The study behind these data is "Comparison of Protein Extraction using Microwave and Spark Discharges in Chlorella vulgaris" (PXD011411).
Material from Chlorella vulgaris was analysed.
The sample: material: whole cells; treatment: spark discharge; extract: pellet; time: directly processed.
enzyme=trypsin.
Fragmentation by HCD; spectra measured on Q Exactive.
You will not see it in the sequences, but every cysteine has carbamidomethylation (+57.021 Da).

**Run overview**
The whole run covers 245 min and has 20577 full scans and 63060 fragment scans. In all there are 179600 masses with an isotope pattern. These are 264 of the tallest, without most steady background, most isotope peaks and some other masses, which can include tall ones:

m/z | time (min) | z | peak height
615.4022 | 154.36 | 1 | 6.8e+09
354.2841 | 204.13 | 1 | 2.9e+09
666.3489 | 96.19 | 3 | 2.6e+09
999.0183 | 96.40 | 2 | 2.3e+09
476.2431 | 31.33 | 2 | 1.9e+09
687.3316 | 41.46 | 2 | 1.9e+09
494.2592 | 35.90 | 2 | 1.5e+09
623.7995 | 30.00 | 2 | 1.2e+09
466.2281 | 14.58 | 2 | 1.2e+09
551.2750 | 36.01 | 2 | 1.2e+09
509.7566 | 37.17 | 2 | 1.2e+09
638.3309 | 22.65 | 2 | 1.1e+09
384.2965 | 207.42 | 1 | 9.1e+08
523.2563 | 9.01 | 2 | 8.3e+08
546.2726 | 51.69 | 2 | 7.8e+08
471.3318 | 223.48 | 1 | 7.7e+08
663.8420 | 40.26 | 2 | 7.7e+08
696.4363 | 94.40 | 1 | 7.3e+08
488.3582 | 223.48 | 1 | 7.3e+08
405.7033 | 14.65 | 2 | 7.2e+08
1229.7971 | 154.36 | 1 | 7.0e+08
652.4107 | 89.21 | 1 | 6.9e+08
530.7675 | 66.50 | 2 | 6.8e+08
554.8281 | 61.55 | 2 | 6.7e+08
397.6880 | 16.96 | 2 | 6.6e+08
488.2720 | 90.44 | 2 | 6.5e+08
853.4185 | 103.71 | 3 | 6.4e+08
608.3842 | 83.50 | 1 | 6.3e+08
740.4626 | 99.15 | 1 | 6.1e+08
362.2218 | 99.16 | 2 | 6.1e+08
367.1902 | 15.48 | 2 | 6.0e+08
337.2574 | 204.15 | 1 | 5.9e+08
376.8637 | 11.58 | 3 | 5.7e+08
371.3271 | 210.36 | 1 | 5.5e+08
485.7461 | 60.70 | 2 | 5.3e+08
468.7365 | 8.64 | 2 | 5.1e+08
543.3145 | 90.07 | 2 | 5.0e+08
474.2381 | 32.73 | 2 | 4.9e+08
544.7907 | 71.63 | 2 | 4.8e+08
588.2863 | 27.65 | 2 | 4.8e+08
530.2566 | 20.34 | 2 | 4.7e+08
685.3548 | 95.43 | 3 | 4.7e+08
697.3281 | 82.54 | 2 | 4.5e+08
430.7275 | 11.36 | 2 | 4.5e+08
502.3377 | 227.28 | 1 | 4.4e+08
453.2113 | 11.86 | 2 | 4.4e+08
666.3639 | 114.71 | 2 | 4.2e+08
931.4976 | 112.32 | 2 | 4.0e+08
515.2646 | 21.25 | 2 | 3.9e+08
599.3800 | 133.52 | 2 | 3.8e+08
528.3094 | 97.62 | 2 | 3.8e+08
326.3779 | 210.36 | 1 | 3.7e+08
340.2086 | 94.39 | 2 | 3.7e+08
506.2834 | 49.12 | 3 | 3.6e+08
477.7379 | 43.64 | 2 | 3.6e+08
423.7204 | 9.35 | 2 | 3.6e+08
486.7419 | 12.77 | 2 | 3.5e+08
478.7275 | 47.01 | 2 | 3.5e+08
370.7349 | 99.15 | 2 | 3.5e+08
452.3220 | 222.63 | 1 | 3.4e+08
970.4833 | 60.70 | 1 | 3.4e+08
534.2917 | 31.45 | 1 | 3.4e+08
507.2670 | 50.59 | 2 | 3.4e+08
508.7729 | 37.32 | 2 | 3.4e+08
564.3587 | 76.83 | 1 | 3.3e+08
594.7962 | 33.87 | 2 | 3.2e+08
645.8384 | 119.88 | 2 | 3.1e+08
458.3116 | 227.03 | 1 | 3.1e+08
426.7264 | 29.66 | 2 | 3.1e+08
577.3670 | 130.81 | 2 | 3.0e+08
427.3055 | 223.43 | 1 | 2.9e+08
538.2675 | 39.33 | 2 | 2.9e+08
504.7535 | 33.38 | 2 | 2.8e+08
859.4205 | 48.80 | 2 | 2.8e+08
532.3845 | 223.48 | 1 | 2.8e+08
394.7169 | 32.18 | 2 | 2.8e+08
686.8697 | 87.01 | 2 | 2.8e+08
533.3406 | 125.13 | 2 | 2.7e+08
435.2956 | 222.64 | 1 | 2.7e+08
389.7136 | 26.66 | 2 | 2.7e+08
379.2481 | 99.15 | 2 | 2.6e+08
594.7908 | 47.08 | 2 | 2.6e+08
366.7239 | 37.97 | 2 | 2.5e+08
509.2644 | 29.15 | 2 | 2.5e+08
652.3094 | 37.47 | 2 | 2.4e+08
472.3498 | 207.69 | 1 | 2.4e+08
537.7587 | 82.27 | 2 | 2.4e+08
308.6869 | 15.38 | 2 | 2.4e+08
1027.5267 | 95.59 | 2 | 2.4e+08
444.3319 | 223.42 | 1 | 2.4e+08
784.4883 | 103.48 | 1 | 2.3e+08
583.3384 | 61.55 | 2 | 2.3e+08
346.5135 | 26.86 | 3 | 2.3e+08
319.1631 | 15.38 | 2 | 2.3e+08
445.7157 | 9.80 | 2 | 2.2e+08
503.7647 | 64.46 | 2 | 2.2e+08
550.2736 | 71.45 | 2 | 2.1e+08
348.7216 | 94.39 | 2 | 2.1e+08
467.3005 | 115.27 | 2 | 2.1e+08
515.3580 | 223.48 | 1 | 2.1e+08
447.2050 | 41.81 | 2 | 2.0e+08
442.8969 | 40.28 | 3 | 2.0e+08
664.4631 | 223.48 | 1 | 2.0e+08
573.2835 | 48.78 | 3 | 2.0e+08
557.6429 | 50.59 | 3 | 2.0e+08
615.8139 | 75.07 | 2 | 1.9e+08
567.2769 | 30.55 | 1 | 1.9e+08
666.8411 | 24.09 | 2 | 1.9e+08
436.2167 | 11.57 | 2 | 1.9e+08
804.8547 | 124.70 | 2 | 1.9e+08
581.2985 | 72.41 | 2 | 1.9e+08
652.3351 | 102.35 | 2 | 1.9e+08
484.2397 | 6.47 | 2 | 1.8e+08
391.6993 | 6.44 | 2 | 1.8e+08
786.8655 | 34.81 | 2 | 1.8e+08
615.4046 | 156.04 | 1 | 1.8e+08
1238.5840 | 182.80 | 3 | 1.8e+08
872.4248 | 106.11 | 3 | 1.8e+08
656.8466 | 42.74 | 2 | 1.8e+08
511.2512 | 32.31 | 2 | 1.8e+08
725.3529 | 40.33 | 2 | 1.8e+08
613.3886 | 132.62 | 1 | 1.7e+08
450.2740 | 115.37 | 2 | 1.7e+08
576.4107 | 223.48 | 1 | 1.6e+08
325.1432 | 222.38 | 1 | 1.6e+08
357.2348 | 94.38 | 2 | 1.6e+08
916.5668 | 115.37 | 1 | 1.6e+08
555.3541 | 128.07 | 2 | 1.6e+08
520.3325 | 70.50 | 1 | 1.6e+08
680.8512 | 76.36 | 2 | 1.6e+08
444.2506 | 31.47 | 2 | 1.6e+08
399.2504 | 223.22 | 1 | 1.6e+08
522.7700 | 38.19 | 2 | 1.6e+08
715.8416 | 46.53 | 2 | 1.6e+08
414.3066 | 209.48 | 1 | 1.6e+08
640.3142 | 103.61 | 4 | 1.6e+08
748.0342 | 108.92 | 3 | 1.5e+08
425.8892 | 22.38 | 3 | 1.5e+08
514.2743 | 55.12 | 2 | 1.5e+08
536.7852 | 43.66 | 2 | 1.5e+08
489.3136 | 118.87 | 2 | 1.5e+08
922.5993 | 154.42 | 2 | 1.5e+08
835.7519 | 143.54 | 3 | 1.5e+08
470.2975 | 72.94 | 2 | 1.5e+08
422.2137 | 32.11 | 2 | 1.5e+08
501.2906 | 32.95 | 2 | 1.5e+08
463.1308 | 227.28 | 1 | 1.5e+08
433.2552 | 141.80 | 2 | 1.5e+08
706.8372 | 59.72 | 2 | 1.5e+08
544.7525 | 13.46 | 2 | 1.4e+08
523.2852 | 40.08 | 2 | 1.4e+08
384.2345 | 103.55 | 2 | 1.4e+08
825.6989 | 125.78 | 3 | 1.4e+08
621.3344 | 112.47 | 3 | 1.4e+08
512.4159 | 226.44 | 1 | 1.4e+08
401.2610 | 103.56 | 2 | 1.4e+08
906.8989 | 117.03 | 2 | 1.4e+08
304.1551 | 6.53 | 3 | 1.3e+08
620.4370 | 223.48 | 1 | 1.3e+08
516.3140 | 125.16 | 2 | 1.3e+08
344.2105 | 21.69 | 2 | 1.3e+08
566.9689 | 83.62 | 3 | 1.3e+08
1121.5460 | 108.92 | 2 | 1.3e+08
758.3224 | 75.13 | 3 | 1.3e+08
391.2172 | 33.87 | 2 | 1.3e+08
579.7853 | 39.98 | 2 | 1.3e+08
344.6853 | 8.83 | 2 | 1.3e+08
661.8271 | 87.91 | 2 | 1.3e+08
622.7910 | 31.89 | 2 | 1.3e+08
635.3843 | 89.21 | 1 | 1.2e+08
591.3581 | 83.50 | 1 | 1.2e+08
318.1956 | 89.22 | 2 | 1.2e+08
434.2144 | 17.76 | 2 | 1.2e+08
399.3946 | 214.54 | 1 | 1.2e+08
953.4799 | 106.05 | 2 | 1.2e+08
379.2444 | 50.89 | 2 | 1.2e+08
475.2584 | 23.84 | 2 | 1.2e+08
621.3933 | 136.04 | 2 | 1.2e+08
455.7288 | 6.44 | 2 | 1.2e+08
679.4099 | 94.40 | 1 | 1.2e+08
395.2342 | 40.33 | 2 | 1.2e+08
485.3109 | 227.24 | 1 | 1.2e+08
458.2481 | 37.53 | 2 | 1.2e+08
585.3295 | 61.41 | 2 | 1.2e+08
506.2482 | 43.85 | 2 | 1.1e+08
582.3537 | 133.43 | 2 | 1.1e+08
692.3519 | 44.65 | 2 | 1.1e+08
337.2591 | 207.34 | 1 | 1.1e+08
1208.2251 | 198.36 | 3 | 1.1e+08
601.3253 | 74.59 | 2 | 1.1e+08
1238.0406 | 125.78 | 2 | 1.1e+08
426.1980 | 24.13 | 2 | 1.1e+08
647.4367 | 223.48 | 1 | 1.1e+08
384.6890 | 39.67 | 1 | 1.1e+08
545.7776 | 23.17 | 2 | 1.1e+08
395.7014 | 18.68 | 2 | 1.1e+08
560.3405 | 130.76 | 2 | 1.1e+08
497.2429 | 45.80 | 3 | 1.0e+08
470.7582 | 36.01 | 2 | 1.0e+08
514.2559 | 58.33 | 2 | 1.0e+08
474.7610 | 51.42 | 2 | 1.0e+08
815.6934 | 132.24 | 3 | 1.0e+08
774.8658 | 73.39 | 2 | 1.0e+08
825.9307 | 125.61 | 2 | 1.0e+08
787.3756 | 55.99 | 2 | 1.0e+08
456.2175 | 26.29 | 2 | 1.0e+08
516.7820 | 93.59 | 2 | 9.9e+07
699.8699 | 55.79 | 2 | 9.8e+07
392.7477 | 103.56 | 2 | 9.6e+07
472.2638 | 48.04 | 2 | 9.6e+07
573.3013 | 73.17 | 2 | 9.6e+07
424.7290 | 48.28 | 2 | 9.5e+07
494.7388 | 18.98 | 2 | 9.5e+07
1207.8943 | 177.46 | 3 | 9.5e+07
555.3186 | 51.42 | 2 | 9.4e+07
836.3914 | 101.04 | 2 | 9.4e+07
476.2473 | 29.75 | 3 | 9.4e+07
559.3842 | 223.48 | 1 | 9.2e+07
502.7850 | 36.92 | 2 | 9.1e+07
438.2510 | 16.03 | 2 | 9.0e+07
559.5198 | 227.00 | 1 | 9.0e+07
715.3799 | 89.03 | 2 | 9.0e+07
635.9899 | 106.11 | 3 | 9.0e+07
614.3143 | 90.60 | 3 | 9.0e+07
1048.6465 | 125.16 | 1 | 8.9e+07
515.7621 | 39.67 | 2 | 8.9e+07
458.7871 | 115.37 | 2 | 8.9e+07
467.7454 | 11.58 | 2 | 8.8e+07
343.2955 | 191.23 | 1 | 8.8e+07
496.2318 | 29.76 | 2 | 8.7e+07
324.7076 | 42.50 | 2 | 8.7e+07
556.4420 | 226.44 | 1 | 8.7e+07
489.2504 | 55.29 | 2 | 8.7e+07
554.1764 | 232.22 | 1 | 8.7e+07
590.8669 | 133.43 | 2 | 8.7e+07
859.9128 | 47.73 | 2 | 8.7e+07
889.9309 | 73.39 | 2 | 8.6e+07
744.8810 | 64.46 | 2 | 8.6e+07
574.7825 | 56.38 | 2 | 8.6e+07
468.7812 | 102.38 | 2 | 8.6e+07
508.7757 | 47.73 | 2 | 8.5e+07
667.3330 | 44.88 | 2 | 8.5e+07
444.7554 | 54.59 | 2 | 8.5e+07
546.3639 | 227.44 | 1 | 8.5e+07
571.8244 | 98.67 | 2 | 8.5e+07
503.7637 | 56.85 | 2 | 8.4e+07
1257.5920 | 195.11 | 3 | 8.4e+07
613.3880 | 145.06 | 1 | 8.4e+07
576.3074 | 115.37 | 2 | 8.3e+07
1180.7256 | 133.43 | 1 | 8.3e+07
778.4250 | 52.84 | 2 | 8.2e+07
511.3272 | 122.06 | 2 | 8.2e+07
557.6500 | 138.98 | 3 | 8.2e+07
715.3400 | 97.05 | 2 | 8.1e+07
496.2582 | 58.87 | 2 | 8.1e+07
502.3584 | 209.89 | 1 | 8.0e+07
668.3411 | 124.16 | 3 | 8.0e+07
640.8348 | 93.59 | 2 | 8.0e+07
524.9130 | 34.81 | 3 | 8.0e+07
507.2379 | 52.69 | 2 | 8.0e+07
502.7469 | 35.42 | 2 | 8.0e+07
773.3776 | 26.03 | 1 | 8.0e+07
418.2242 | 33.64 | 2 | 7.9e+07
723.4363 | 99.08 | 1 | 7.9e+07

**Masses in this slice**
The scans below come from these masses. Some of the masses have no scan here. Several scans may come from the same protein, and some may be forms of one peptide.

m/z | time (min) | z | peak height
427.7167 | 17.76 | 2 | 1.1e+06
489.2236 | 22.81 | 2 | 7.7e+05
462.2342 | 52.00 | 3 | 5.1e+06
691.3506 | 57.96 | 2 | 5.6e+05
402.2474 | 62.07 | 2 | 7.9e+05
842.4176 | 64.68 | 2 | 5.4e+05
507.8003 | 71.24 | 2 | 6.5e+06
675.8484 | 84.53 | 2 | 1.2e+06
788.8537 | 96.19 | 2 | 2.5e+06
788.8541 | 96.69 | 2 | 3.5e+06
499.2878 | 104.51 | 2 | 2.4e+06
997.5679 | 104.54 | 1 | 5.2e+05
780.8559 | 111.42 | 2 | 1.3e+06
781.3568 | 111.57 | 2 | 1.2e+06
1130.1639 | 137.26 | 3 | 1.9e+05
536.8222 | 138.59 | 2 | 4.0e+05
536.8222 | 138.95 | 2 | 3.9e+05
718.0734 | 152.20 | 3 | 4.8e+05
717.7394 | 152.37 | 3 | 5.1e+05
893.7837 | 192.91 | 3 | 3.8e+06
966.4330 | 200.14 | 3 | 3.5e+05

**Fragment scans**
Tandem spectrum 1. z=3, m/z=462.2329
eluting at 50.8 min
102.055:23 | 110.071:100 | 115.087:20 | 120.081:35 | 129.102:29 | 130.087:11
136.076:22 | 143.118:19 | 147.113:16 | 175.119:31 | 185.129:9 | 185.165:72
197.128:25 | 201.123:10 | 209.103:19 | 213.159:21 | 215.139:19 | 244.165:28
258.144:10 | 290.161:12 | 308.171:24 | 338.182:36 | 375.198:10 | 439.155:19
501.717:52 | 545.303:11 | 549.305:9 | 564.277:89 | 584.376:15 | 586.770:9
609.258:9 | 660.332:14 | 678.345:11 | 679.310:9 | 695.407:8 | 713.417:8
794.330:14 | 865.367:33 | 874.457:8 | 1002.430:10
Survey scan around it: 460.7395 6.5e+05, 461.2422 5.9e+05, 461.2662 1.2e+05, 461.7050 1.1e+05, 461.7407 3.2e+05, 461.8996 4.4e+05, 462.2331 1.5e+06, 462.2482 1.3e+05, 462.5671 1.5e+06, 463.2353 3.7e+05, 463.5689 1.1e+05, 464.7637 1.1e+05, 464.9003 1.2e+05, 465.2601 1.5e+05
Top candidate: VIAVHADDPEYR
How sure: 0.99
Source protein: inorganic diphosphatase (D9Q98_010018, A0A9D4TFU7)
Annotated peaks: {"102.055": "immonium E", "110.071": "immonium H", "136.076": "immonium Y", "175.119": "y1", "185.129": "IA internal", "185.165": "a2", "209.103": "HA internal", "213.159": "b2", "308.171": "AVH internal", "338.182": "y2", "439.155": "HADD internal", "501.717": "y8++", "564.277": "y4", "586.770": "y10++", "679.310": "y5", "794.330": "y6", "865.367": "y7", "1002.430": "y8"}
Probable co-eluting peptide: AATEHTIDGLAER (3+), giving y3 375.198, y5 545.303, y6 660.332, y8 874.457

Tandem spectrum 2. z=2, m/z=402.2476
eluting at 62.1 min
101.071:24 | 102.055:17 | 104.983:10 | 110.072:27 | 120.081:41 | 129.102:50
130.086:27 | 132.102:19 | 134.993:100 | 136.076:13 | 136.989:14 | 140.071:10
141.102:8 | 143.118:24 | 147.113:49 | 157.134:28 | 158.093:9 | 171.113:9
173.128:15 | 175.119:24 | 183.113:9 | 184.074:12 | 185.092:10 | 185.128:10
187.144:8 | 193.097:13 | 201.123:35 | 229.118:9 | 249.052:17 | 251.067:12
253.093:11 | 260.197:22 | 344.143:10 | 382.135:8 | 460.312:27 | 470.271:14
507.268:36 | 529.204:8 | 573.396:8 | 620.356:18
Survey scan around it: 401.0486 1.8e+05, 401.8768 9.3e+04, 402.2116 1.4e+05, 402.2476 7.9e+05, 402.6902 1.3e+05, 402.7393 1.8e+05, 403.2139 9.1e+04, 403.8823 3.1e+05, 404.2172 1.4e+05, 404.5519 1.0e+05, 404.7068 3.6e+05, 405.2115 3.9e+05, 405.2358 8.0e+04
Top candidate: ETLSLLK
How sure: 0.80
Source protein: ABC transporter domain-containing protein (D9Q98_009866, A0A9D4YSR8), if the peptide is right
Annotated peaks: {"102.055": "a1", "129.102": "y1-H2O", "130.086": "y1-NH3", "147.113": "y1", "260.197": "y2", "460.312": "y4", "573.396": "y5"}

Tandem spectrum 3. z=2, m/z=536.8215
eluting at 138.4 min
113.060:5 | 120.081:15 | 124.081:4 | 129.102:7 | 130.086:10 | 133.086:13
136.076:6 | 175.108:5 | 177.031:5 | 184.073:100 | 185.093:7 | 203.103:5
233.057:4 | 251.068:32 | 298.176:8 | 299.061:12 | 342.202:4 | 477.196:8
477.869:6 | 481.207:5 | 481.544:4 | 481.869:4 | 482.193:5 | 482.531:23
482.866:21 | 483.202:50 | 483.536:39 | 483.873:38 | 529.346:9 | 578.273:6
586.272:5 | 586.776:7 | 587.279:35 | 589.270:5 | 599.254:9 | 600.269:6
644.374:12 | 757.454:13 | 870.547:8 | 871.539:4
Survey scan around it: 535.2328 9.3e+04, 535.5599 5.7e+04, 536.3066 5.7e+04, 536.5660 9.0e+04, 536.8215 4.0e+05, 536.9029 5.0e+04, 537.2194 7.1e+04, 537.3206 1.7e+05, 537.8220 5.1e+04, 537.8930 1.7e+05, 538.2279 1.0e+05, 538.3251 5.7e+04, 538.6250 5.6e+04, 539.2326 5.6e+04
Top candidate: TTLLDLLAGR
How sure: 0.90
Source protein: ABC transporter domain-containing protein (D9Q98_009866, A0A9D4YSR8)
Annotated peaks: {"175.108": "a2", "185.093": "b2-H2O", "203.103": "b2", "298.176": "b3-H2O", "529.346": "y5", "644.374": "y6", "757.454": "y7", "870.547": "y8"}

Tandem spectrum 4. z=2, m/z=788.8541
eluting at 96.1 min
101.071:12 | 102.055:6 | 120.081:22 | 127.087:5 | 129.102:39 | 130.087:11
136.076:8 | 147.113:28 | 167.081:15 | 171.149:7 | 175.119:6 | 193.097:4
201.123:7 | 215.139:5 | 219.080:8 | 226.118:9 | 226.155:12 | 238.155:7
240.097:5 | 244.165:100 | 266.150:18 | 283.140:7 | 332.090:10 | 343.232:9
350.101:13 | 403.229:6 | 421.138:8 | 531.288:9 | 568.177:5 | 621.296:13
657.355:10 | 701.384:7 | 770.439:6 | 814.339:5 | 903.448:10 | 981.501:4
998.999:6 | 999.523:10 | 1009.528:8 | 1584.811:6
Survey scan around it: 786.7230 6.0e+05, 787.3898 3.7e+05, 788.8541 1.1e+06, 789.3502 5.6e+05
Top candidate: DSM(ox)AM(ox)YQDLFVPK
How sure: 0.99
Source protein: inorganic diphosphatase (D9Q98_010018, A0A9D4TFU7)
Annotated peaks: {"101.071": "immonium Q", "120.081": "immonium F", "129.102": "y1-H2O", "130.087": "y1-NH3", "136.076": "immonium Y", "147.113": "y1", "219.080": "M(ox)A internal", "226.155": "y2-H2O", "244.165": "y2", "332.090": "b3-H2O", "343.232": "y3", "350.101": "b3", "421.138": "b4", "568.177": "b5", "701.384": "y6-NH3", "1009.528": "y8"}

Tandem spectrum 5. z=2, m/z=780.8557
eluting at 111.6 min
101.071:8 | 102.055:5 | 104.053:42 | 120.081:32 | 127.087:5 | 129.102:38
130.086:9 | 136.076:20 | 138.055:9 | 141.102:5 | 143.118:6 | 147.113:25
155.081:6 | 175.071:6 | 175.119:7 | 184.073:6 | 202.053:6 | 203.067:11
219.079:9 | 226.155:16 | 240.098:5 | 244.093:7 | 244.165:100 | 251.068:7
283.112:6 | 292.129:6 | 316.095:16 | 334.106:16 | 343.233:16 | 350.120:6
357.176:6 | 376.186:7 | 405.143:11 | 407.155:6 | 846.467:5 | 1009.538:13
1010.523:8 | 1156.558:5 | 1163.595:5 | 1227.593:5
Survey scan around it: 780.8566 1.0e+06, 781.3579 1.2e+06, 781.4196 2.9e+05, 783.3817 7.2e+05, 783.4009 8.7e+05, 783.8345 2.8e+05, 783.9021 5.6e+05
Against scan 4, this peptide measures about 16.00 Da lighter. The peaks in common include scan 4's y1, y2, y3 and y8. Moved by the same mass: scan 4's b3 to 334.106, b4 to 405.143.
Top candidate: DSMAM(ox)YQDLFVPK
How sure: 0.99
Source protein: inorganic diphosphatase (D9Q98_010018, A0A9D4TFU7)
Annotated peaks: {"101.071": "immonium Q", "104.053": "immonium M", "120.081": "immonium F", "129.102": "y1-H2O", "130.086": "y1-NH3", "136.076": "immonium Y", "147.113": "y1", "175.071": "a2", "203.067": "b2", "219.079": "SM internal", "226.155": "y2-H2O", "244.093": "QD internal", "244.165": "y2", "292.129": "YQ internal", "316.095": "b3-H2O", "334.106": "b3", "343.233": "y3", "350.120": "MAM(ox) internal", "357.176": "QDL internal", "376.186": "DLF internal", "405.143": "b4", "407.155": "YQD internal", "846.467": "y7", "1009.538": "y8", "1156.558": "y9", "1227.593": "y10"}

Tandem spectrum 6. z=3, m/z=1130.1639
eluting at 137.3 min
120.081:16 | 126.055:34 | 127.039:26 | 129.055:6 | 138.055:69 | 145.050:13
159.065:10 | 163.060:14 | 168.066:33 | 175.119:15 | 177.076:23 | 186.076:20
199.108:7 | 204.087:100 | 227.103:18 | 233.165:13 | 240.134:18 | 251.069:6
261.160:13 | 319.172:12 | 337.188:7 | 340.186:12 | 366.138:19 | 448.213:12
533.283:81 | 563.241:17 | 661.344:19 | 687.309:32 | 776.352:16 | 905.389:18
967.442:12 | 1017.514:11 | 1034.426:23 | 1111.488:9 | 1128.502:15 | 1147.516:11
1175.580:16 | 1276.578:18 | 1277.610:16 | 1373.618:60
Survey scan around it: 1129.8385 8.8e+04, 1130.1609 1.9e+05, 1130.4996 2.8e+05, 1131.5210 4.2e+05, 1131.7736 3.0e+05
Top candidate: LGLSIDEEAGGEGEAGADDDLPELEENVDEGSR isolated at M+1
How sure: 0.90
Source protein: Histidine kinase/HSP90-like ATPase domain-containing protein (D9Q98_006925, A0A9D4YUR1)
Annotated peaks: {"175.119": "y1", "319.172": "y3", "340.186": "LPE internal", "448.213": "y4", "563.241": "y5", "687.309": "y12++", "776.352": "y7", "905.389": "y8", "1034.426": "y9", "1147.516": "y10", "1276.578": "y11", "1373.618": "y12"}

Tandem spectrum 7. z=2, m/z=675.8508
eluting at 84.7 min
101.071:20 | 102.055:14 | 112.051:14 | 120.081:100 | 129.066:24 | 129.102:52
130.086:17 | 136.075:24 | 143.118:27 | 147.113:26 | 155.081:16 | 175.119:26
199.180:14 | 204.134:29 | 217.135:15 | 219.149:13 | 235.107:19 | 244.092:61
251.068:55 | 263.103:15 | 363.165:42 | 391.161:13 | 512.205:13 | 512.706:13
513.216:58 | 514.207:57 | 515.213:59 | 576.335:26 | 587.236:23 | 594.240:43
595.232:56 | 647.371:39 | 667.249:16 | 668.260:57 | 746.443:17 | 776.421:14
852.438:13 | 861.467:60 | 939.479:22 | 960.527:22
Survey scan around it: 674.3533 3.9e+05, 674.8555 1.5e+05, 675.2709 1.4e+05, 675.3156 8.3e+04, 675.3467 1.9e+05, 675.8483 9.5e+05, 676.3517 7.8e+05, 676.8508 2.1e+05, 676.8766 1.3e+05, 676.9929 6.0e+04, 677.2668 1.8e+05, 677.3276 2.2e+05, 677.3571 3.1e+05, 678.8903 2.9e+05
Top candidate: AGDFVDVAGTTIGK
How sure: 0.99
Source protein: Large ribosomal subunit protein uL3c (D9Q98_004184, A0A9D4YYE1)
Annotated peaks: {"101.071": "a2", "120.081": "immonium F", "129.066": "b2", "129.102": "y1-H2O", "130.086": "y1-NH3", "147.113": "y1", "204.134": "y2", "244.092": "b3", "363.165": "a4", "391.161": "b4", "576.335": "y6", "647.371": "y7", "746.443": "y8", "861.467": "y9", "960.527": "y10"}

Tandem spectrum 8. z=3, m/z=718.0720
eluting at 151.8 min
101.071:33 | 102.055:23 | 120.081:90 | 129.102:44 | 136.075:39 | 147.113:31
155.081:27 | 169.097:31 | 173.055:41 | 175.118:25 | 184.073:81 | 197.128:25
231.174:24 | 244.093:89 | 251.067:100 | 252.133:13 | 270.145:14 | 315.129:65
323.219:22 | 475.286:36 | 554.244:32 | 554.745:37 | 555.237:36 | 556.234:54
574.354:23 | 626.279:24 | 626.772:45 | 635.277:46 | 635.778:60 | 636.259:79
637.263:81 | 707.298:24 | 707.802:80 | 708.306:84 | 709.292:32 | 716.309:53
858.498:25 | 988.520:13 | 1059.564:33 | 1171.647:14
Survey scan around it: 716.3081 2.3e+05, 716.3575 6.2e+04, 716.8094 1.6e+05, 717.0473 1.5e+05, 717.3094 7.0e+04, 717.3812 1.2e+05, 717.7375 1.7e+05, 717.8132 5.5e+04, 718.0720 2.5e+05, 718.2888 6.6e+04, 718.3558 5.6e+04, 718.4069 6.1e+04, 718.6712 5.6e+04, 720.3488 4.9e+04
Top candidate: DGAALPATVIALEAGNIVTQVK isolated at M+1
How sure: 0.90
Source protein: Large ribosomal subunit protein uL3c (D9Q98_004184, A0A9D4YYE1)
Annotated peaks: {"101.071": "immonium Q", "102.055": "immonium E", "129.102": "y1-H2O", "147.113": "y1", "173.055": "b2", "244.093": "b3", "315.129": "b4", "475.286": "y4", "574.354": "y5", "858.498": "y8"}

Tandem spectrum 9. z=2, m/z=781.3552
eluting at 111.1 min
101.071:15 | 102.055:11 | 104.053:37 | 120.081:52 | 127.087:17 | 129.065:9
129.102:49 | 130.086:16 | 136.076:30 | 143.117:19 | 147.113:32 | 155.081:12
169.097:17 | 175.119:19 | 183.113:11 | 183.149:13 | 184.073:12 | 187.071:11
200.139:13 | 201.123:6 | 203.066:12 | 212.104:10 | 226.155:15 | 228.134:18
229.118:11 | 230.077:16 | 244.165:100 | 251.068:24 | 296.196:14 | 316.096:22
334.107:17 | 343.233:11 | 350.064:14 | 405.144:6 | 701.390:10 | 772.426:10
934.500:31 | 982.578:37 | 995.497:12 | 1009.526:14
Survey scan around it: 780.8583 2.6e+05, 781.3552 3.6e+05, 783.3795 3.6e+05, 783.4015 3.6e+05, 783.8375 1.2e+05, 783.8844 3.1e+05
Top candidate: DSMAM(ox)YQDLFVPK isolated at M+1
How sure: 0.99
Source protein: inorganic diphosphatase (D9Q98_010018, A0A9D4TFU7)
Annotated peaks: {"101.071": "immonium Q", "104.053": "immonium M", "120.081": "immonium F", "129.102": "y1-H2O", "130.086": "y1-NH3", "136.076": "immonium Y", "147.113": "y1", "201.123": "DL-CO internal", "203.066": "b2", "226.155": "y2-H2O", "229.118": "DL internal", "244.165": "y2", "316.096": "b3-H2O", "334.107": "b3", "343.233": "y3", "405.144": "b4", "701.390": "y6-NH3", "1009.526": "y8"}

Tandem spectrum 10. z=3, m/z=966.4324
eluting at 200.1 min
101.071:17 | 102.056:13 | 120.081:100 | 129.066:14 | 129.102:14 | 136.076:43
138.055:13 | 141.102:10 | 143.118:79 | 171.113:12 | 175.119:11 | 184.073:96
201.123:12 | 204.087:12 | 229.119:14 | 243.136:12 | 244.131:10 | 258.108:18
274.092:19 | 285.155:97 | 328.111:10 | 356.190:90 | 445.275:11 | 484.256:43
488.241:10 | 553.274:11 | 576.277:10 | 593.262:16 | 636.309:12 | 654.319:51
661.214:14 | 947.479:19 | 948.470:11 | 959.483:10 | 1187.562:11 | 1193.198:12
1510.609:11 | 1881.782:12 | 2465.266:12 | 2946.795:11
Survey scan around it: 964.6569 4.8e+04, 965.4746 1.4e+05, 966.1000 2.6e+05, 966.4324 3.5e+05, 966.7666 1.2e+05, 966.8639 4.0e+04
Top candidate: unassigned

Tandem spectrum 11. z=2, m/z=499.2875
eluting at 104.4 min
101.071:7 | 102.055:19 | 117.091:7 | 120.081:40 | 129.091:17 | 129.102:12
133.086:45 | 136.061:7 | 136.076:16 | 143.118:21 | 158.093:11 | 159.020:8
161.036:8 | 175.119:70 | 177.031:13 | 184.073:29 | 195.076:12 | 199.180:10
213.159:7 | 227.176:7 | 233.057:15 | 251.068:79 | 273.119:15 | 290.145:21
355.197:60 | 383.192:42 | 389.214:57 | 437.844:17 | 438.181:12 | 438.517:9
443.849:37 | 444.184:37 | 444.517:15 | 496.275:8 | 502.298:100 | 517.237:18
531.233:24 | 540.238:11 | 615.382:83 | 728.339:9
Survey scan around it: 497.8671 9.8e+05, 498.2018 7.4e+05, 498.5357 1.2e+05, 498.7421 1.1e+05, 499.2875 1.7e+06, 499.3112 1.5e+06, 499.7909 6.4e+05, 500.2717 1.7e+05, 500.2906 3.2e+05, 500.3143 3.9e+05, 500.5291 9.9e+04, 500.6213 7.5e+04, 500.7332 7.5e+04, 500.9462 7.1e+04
Top candidate: (pyro)-QTGLLLVDR
How sure: 0.99
Source protein: inorganic diphosphatase (D9Q98_010018, A0A9D4TFU7)
Annotated peaks: {"101.071": "immonium Q", "158.093": "y1-NH3", "175.119": "y1", "195.076": "b2-H2O", "199.180": "LL-CO internal", "213.159": "LV internal", "227.176": "LL internal", "273.119": "y2-NH3", "290.145": "y2", "355.197": "a4", "383.192": "b4", "389.214": "y3", "496.275": "b5", "502.298": "y4", "615.382": "y5"}

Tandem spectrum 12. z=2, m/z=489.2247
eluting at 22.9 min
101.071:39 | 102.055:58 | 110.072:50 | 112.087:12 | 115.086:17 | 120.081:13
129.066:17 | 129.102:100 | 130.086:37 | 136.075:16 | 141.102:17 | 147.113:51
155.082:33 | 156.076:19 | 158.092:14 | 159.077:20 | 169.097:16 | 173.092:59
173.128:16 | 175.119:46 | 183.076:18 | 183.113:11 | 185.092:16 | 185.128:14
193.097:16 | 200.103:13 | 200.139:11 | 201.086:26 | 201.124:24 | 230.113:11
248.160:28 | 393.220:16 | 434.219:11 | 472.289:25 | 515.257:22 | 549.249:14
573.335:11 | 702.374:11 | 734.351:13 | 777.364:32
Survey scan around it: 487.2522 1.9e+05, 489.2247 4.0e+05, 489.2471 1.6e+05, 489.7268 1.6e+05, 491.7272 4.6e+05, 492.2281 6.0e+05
Top candidate: AEDLDDATK
How sure: 0.99
Source protein: ABC transporter domain-containing protein (D9Q98_009866, A0A9D4YSR8)
Annotated peaks: {"102.055": "immonium E", "129.102": "y1-H2O", "130.086": "y1-NH3", "147.113": "y1", "173.092": "a2", "183.076": "b2-H2O", "201.086": "b2", "248.160": "y2", "434.219": "y4", "549.249": "y5", "777.364": "y7"}

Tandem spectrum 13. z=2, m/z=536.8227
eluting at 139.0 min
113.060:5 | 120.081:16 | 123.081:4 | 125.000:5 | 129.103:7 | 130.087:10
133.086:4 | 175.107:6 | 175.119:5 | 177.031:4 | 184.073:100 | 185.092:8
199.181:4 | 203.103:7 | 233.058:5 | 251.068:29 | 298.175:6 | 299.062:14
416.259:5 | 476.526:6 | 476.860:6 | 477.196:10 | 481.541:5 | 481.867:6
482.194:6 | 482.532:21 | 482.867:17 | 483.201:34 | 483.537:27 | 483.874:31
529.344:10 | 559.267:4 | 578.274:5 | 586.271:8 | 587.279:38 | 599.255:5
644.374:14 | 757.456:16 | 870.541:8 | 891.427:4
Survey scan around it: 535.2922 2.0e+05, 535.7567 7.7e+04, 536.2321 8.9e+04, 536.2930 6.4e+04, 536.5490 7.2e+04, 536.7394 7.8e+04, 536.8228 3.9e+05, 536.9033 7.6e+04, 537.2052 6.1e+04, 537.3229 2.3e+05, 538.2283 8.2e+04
Same precursor as scan 3. Shared peaks include that scan's b2, y5, y6, y7 and y8.
Top candidate: TTLLDLLAGR
How sure: 0.99
Source protein: ABC transporter domain-containing protein (D9Q98_009866, A0A9D4YSR8)
Annotated peaks: {"175.107": "a2", "175.119": "y1", "185.092": "b2-H2O", "203.103": "b2", "298.175": "b3-H2O", "416.259": "y4", "529.344": "y5", "644.374": "y6", "757.456": "y7", "870.541": "y8"}

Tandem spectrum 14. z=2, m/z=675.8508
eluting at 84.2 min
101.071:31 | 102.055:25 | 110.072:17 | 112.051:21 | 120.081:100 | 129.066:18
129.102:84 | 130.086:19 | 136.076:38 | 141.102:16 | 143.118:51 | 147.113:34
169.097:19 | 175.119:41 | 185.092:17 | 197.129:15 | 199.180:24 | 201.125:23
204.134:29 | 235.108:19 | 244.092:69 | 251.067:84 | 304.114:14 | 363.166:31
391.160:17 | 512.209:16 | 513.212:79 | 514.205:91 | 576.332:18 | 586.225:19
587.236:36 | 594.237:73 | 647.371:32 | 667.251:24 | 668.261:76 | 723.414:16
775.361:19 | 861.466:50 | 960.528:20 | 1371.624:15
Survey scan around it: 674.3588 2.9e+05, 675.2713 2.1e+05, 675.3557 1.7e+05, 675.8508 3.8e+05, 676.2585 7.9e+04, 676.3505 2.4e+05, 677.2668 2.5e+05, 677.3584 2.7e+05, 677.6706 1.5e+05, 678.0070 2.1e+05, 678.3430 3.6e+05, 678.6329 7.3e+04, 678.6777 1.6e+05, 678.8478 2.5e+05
Same precursor as scan 7. The peaks in common include that scan's b3, b4, y1, y2, y6, y7, y9 and y10.
Top candidate: AGDFVDVAGTTIGK
How sure: 0.99
Source protein: Large ribosomal subunit protein uL3c (D9Q98_004184, A0A9D4YYE1)
Annotated peaks: {"101.071": "a2", "120.081": "immonium F", "129.066": "b2", "129.102": "y1-H2O", "130.086": "y1-NH3", "147.113": "y1", "204.134": "y2", "244.092": "b3", "363.166": "a4", "391.160": "b4", "576.332": "y6", "647.371": "y7", "775.361": "b8", "861.466": "y9", "960.528": "y10"}

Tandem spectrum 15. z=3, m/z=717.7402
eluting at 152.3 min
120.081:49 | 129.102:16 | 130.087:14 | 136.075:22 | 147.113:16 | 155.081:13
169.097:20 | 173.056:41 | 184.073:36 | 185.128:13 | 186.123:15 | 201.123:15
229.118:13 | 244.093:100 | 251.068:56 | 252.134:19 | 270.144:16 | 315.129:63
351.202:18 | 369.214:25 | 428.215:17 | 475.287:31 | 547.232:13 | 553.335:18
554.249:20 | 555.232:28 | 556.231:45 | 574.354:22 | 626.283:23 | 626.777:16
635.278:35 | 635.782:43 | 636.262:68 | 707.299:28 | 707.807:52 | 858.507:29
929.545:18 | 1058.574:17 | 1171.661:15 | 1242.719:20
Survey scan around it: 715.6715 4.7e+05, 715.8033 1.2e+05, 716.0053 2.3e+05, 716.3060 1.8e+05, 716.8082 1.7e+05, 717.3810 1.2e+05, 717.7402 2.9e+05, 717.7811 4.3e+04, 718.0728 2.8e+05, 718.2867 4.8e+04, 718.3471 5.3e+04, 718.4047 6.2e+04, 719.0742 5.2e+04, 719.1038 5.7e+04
Top candidate: DGAALPATVIALEAGNIVTQVK
How sure: 0.99
Source protein: Large ribosomal subunit protein uL3c (D9Q98_004184, A0A9D4YYE1)
Annotated peaks: {"129.102": "y1-H2O", "130.087": "y1-NH3", "147.113": "y1", "173.056": "b2", "244.093": "b3", "252.134": "PAT-H2O internal", "270.144": "PAT internal", "315.129": "b4", "369.214": "PATV internal", "428.215": "b5", "475.287": "y4", "553.335": "PATVIA internal", "574.354": "y5", "858.507": "y8", "929.545": "y9", "1058.574": "y10", "1171.661": "y11", "1242.719": "y12"}

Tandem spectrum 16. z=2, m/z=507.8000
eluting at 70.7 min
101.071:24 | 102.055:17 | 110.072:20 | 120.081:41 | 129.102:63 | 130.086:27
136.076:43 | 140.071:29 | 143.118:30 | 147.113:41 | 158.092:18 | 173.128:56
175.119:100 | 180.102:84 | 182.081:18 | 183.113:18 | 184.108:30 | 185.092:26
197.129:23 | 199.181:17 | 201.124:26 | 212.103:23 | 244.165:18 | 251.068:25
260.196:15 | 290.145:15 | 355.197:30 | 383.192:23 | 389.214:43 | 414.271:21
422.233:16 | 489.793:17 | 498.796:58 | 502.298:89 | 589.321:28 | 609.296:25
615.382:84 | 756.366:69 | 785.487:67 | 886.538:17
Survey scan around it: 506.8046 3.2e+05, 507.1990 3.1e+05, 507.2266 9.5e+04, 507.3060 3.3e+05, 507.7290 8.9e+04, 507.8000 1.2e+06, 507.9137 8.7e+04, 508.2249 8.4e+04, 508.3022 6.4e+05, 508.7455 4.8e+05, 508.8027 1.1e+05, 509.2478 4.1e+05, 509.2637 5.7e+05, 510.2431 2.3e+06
Against scan 11, the neutral mass is about 17.02 Da heavier. The peaks in common include that scan's y1, y2, y3, y4 and y5.
Top candidate: QTGLLLVDR
How sure: 0.99
Source protein: inorganic diphosphatase (D9Q98_010018, A0A9D4TFU7)
Annotated peaks: {"101.071": "a1", "158.092": "y1-NH3", "175.119": "y1", "212.103": "b2-H2O", "290.145": "y2", "383.192": "b4-NH3", "389.214": "y3", "498.796": "p-H2O++", "502.298": "y4", "615.382": "y5", "785.487": "y7", "886.538": "y8"}

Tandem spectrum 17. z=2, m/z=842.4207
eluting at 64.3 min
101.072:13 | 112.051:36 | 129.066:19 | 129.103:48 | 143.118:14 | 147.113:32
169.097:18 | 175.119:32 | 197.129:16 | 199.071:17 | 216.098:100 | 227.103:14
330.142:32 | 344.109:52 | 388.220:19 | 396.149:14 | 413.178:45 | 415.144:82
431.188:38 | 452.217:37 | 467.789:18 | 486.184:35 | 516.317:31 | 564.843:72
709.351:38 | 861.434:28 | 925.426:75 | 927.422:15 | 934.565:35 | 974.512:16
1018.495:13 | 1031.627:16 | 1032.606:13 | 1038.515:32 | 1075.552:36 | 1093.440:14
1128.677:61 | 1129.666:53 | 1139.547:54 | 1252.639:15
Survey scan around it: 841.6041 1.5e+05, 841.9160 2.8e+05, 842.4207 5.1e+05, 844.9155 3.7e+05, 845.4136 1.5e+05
Top candidate: TNNTLTITDSGIGM(ox)TK isolated at M+1
How sure: 0.99
Source protein: Histidine kinase/HSP90-like ATPase domain-containing protein (D9Q98_006925, A0A9D4YUR1)
Annotated peaks: {"129.103": "y1-H2O", "147.113": "y1", "199.071": "b2-NH3", "216.098": "b2", "330.142": "b3", "388.220": "y4-CH4SO", "413.178": "b4-H2O", "431.188": "b4", "452.217": "y4", "709.351": "y7", "861.434": "y9-CH4SO", "925.426": "y9", "974.512": "y10-CH4SO", "1038.515": "y10", "1139.547": "y11", "1252.639": "y12"}

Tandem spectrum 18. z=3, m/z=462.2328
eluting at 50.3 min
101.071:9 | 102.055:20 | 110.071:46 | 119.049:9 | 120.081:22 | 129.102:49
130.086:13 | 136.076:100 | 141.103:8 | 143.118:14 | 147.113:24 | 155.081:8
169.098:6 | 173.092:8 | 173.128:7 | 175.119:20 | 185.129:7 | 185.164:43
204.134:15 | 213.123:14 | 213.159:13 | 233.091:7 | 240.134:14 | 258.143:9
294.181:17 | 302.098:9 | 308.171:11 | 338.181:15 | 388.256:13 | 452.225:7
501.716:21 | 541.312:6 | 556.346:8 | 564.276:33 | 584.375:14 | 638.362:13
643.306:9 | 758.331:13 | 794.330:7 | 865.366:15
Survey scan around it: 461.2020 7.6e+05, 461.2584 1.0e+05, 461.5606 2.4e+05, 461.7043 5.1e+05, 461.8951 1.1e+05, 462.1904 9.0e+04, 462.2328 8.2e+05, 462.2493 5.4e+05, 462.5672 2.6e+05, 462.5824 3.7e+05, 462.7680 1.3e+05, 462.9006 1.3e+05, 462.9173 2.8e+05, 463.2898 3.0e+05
Same precursor as scan 1. Shared peaks include scan 1's b2, y1, y2, y4, y6, y7 and y8++.
Top candidate: VIAVHADDPEYR
How sure: 0.99
Source protein: inorganic diphosphatase (D9Q98_010018, A0A9D4TFU7)
Annotated peaks: {"102.055": "immonium E", "110.071": "immonium H", "136.076": "immonium Y", "175.119": "y1", "185.129": "IA internal", "185.164": "a2", "213.159": "b2", "302.098": "ADD internal", "308.171": "AVH internal", "338.181": "y2", "501.716": "y8++", "564.276": "y4", "643.306": "y11++", "794.330": "y6", "865.366": "y7"}

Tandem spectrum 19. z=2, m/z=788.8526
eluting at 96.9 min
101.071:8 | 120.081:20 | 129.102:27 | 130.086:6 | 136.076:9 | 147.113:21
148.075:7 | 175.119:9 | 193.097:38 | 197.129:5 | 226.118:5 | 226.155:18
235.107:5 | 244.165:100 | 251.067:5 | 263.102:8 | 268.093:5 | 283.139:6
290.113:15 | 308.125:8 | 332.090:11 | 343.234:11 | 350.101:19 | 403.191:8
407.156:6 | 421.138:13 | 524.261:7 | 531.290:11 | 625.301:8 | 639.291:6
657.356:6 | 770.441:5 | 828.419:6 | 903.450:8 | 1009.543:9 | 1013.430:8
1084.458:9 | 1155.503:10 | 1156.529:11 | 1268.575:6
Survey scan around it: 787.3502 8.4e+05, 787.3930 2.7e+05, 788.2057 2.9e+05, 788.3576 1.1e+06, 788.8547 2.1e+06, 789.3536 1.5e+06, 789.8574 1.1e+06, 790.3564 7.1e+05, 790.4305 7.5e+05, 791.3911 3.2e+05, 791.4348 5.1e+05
The same precursor as scan 4. The peaks in common include scan 4's b3, b4, y1, y2, y3 and y8.
Top candidate: DSM(ox)AM(ox)YQDLFVPK
How sure: 0.99
Source protein: inorganic diphosphatase (D9Q98_010018, A0A9D4TFU7)
Annotated peaks: {"101.071": "immonium Q", "120.081": "immonium F", "129.102": "y1-H2O", "130.086": "y1-NH3", "136.076": "immonium Y", "147.113": "y1", "197.129": "VP internal", "226.155": "y2-H2O", "244.165": "y2", "332.090": "b3-H2O", "343.234": "y3", "350.101": "b3", "407.156": "YQD internal", "421.138": "b4", "1009.543": "y8"}

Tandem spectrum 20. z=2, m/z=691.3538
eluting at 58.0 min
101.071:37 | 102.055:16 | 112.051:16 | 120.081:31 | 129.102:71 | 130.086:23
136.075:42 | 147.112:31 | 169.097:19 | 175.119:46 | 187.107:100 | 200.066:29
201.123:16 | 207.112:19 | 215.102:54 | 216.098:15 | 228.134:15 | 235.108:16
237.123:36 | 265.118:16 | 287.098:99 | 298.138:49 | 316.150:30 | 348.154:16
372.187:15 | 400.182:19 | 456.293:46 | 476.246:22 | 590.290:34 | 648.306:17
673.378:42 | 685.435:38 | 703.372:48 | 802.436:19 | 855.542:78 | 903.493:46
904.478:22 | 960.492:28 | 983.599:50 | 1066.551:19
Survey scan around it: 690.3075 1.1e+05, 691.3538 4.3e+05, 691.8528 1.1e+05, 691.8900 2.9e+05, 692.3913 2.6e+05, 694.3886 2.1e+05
Top candidate: DVTYTVINSQNK
How sure: 0.99
Source protein: ABC transporter domain-containing protein (D9Q98_009866, A0A9D4YSR8)
Annotated peaks: {"101.071": "immonium Q", "129.102": "y1-H2O", "130.086": "y1-NH3", "136.075": "immonium Y", "147.112": "y1", "187.107": "a2", "215.102": "b2", "298.138": "b3-H2O", "316.150": "b3", "372.187": "y3-NH3", "476.246": "y4", "590.290": "y5", "703.372": "y6", "802.436": "y7", "903.493": "y8", "1066.551": "y9"}

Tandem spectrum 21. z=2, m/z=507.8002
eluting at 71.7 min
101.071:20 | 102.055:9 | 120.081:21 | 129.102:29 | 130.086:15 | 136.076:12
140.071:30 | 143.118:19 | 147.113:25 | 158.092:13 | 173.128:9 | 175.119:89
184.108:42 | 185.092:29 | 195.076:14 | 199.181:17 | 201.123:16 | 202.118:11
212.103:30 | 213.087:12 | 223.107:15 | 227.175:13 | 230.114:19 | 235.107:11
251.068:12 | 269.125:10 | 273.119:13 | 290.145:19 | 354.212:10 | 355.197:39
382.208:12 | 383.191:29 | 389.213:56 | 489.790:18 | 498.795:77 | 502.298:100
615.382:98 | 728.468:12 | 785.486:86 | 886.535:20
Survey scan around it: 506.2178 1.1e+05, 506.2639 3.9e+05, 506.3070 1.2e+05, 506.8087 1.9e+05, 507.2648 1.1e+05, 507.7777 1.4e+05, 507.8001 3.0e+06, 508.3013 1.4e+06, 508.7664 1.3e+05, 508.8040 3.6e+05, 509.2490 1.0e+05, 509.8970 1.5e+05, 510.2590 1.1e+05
Same precursor as scan 16. Recurring here: scan 16's y1, y2, y3, y4, y5, y7 and y8.
Top candidate: QTGLLLVDR
How sure: 0.99
Source protein: inorganic diphosphatase (D9Q98_010018, A0A9D4TFU7)
Annotated peaks: {"101.071": "a1", "158.092": "y1-NH3", "175.119": "y1", "199.181": "LL-CO internal", "202.118": "a2", "212.103": "b2-H2O", "213.087": "b2-NH3", "227.175": "LL internal", "230.114": "b2", "269.125": "b3-H2O", "273.119": "y2-NH3", "290.145": "y2", "382.208": "b4-H2O", "383.191": "b4-NH3", "389.213": "y3", "498.795": "p-H2O++", "502.298": "y4", "615.382": "y5", "728.468": "y6", "785.486": "y7", "886.535": "y8"}

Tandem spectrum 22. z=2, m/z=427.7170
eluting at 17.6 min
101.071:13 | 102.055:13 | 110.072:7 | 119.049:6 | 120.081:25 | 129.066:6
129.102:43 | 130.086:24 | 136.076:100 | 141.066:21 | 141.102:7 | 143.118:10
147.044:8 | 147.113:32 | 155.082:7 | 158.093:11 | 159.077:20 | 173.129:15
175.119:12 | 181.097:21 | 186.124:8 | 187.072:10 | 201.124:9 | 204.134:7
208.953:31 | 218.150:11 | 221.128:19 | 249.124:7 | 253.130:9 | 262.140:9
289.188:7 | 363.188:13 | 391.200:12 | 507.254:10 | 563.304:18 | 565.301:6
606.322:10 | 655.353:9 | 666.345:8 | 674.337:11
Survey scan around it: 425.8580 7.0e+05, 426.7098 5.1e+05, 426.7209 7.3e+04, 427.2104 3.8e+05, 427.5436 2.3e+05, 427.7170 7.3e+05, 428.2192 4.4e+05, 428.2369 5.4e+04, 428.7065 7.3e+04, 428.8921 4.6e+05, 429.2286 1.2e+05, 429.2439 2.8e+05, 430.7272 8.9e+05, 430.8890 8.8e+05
Top candidate: YQSLTDK
How sure: 0.99
Source protein: Histidine kinase/HSP90-like ATPase domain-containing protein (D9Q98_006925, A0A9D4YUR1)
Annotated peaks: {"101.071": "immonium Q", "129.102": "y1-H2O", "130.086": "y1-NH3", "136.076": "immonium Y", "147.113": "y1", "262.140": "y2", "363.188": "y3", "563.304": "y5", "674.337": "y6-NH3"}

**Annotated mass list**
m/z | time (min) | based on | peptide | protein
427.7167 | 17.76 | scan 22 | YQSLTDK | Histidine kinase/HSP90-like ATPase domain-containing protein (A0A9D4YUR1)
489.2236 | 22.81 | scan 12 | AEDLDDATK | ABC transporter domain-containing protein (A0A9D4YSR8)
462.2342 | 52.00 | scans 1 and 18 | VIAVHADDPEYR | inorganic diphosphatase (A0A9D4TFU7)
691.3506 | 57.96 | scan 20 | DVTYTVINSQNK | ABC transporter domain-containing protein (A0A9D4YSR8)
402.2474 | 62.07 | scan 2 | ETLSLLK (uncertain) | ABC transporter domain-containing protein (A0A9D4YSR8), if the peptide is right
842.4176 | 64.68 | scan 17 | TNNTLTITDSGIGM(ox)TK isolated at M+1 | Histidine kinase/HSP90-like ATPase domain-containing protein (A0A9D4YUR1)
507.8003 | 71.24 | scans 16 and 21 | QTGLLLVDR | inorganic diphosphatase (A0A9D4TFU7)
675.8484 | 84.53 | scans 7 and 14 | AGDFVDVAGTTIGK | Large ribosomal subunit protein uL3c (A0A9D4YYE1)
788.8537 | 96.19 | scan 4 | DSM(ox)AM(ox)YQDLFVPK | inorganic diphosphatase (A0A9D4TFU7)
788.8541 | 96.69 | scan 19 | DSM(ox)AM(ox)YQDLFVPK | inorganic diphosphatase (A0A9D4TFU7)
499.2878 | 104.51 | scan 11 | (pyro)-QTGLLLVDR | inorganic diphosphatase (A0A9D4TFU7)
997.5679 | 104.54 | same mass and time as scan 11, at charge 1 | (pyro)-QTGLLLVDR | inorganic diphosphatase (A0A9D4TFU7)
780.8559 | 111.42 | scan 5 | DSMAM(ox)YQDLFVPK | inorganic diphosphatase (A0A9D4TFU7)
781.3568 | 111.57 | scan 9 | DSMAM(ox)YQDLFVPK isolated at M+1 | inorganic diphosphatase (A0A9D4TFU7)
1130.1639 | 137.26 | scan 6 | LGLSIDEEAGGEGEAGADDDLPELEENVDEGSR isolated at M+1 | Histidine kinase/HSP90-like ATPase domain-containing protein (A0A9D4YUR1)
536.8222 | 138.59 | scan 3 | TTLLDLLAGR | ABC transporter domain-containing protein (A0A9D4YSR8)
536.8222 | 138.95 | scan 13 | TTLLDLLAGR | ABC transporter domain-containing protein (A0A9D4YSR8)
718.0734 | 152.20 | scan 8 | DGAALPATVIALEAGNIVTQVK isolated at M+1 | Large ribosomal subunit protein uL3c (A0A9D4YYE1)
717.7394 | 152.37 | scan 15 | DGAALPATVIALEAGNIVTQVK | Large ribosomal subunit protein uL3c (A0A9D4YYE1)
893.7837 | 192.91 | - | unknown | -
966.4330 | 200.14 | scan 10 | unknown | -

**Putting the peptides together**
- Scans 1, 4, 5, 9, 11, 16, 18, 19 and 21: 3 peptides of inorganic diphosphatase (D9Q98_010018, A0A9D4TFU7). These scans cover residues 44-52, 114-125 and 173-185 of its 189 residues.
- Scans 3, 12, 13 and 20: 3 peptides of ABC transporter domain-containing protein (D9Q98_009866, A0A9D4YSR8). These scans cover residues 20-31, 62-71 and 314-322 of its 607 residues. Scan 2 may belong here too.
- Scans 6, 17 and 22: 3 peptides of Histidine kinase/HSP90-like ATPase domain-containing protein (D9Q98_006925, A0A9D4YUR1). These scans cover residues 65-71, 89-104 and 685-717 of its 722 residues.
- Scans 7, 8, 14 and 15: 2 peptides of Large ribosomal subunit protein uL3c (D9Q98_004184, A0A9D4YYE1). These scans cover residues 57-78 and 144-157 of its 252 residues.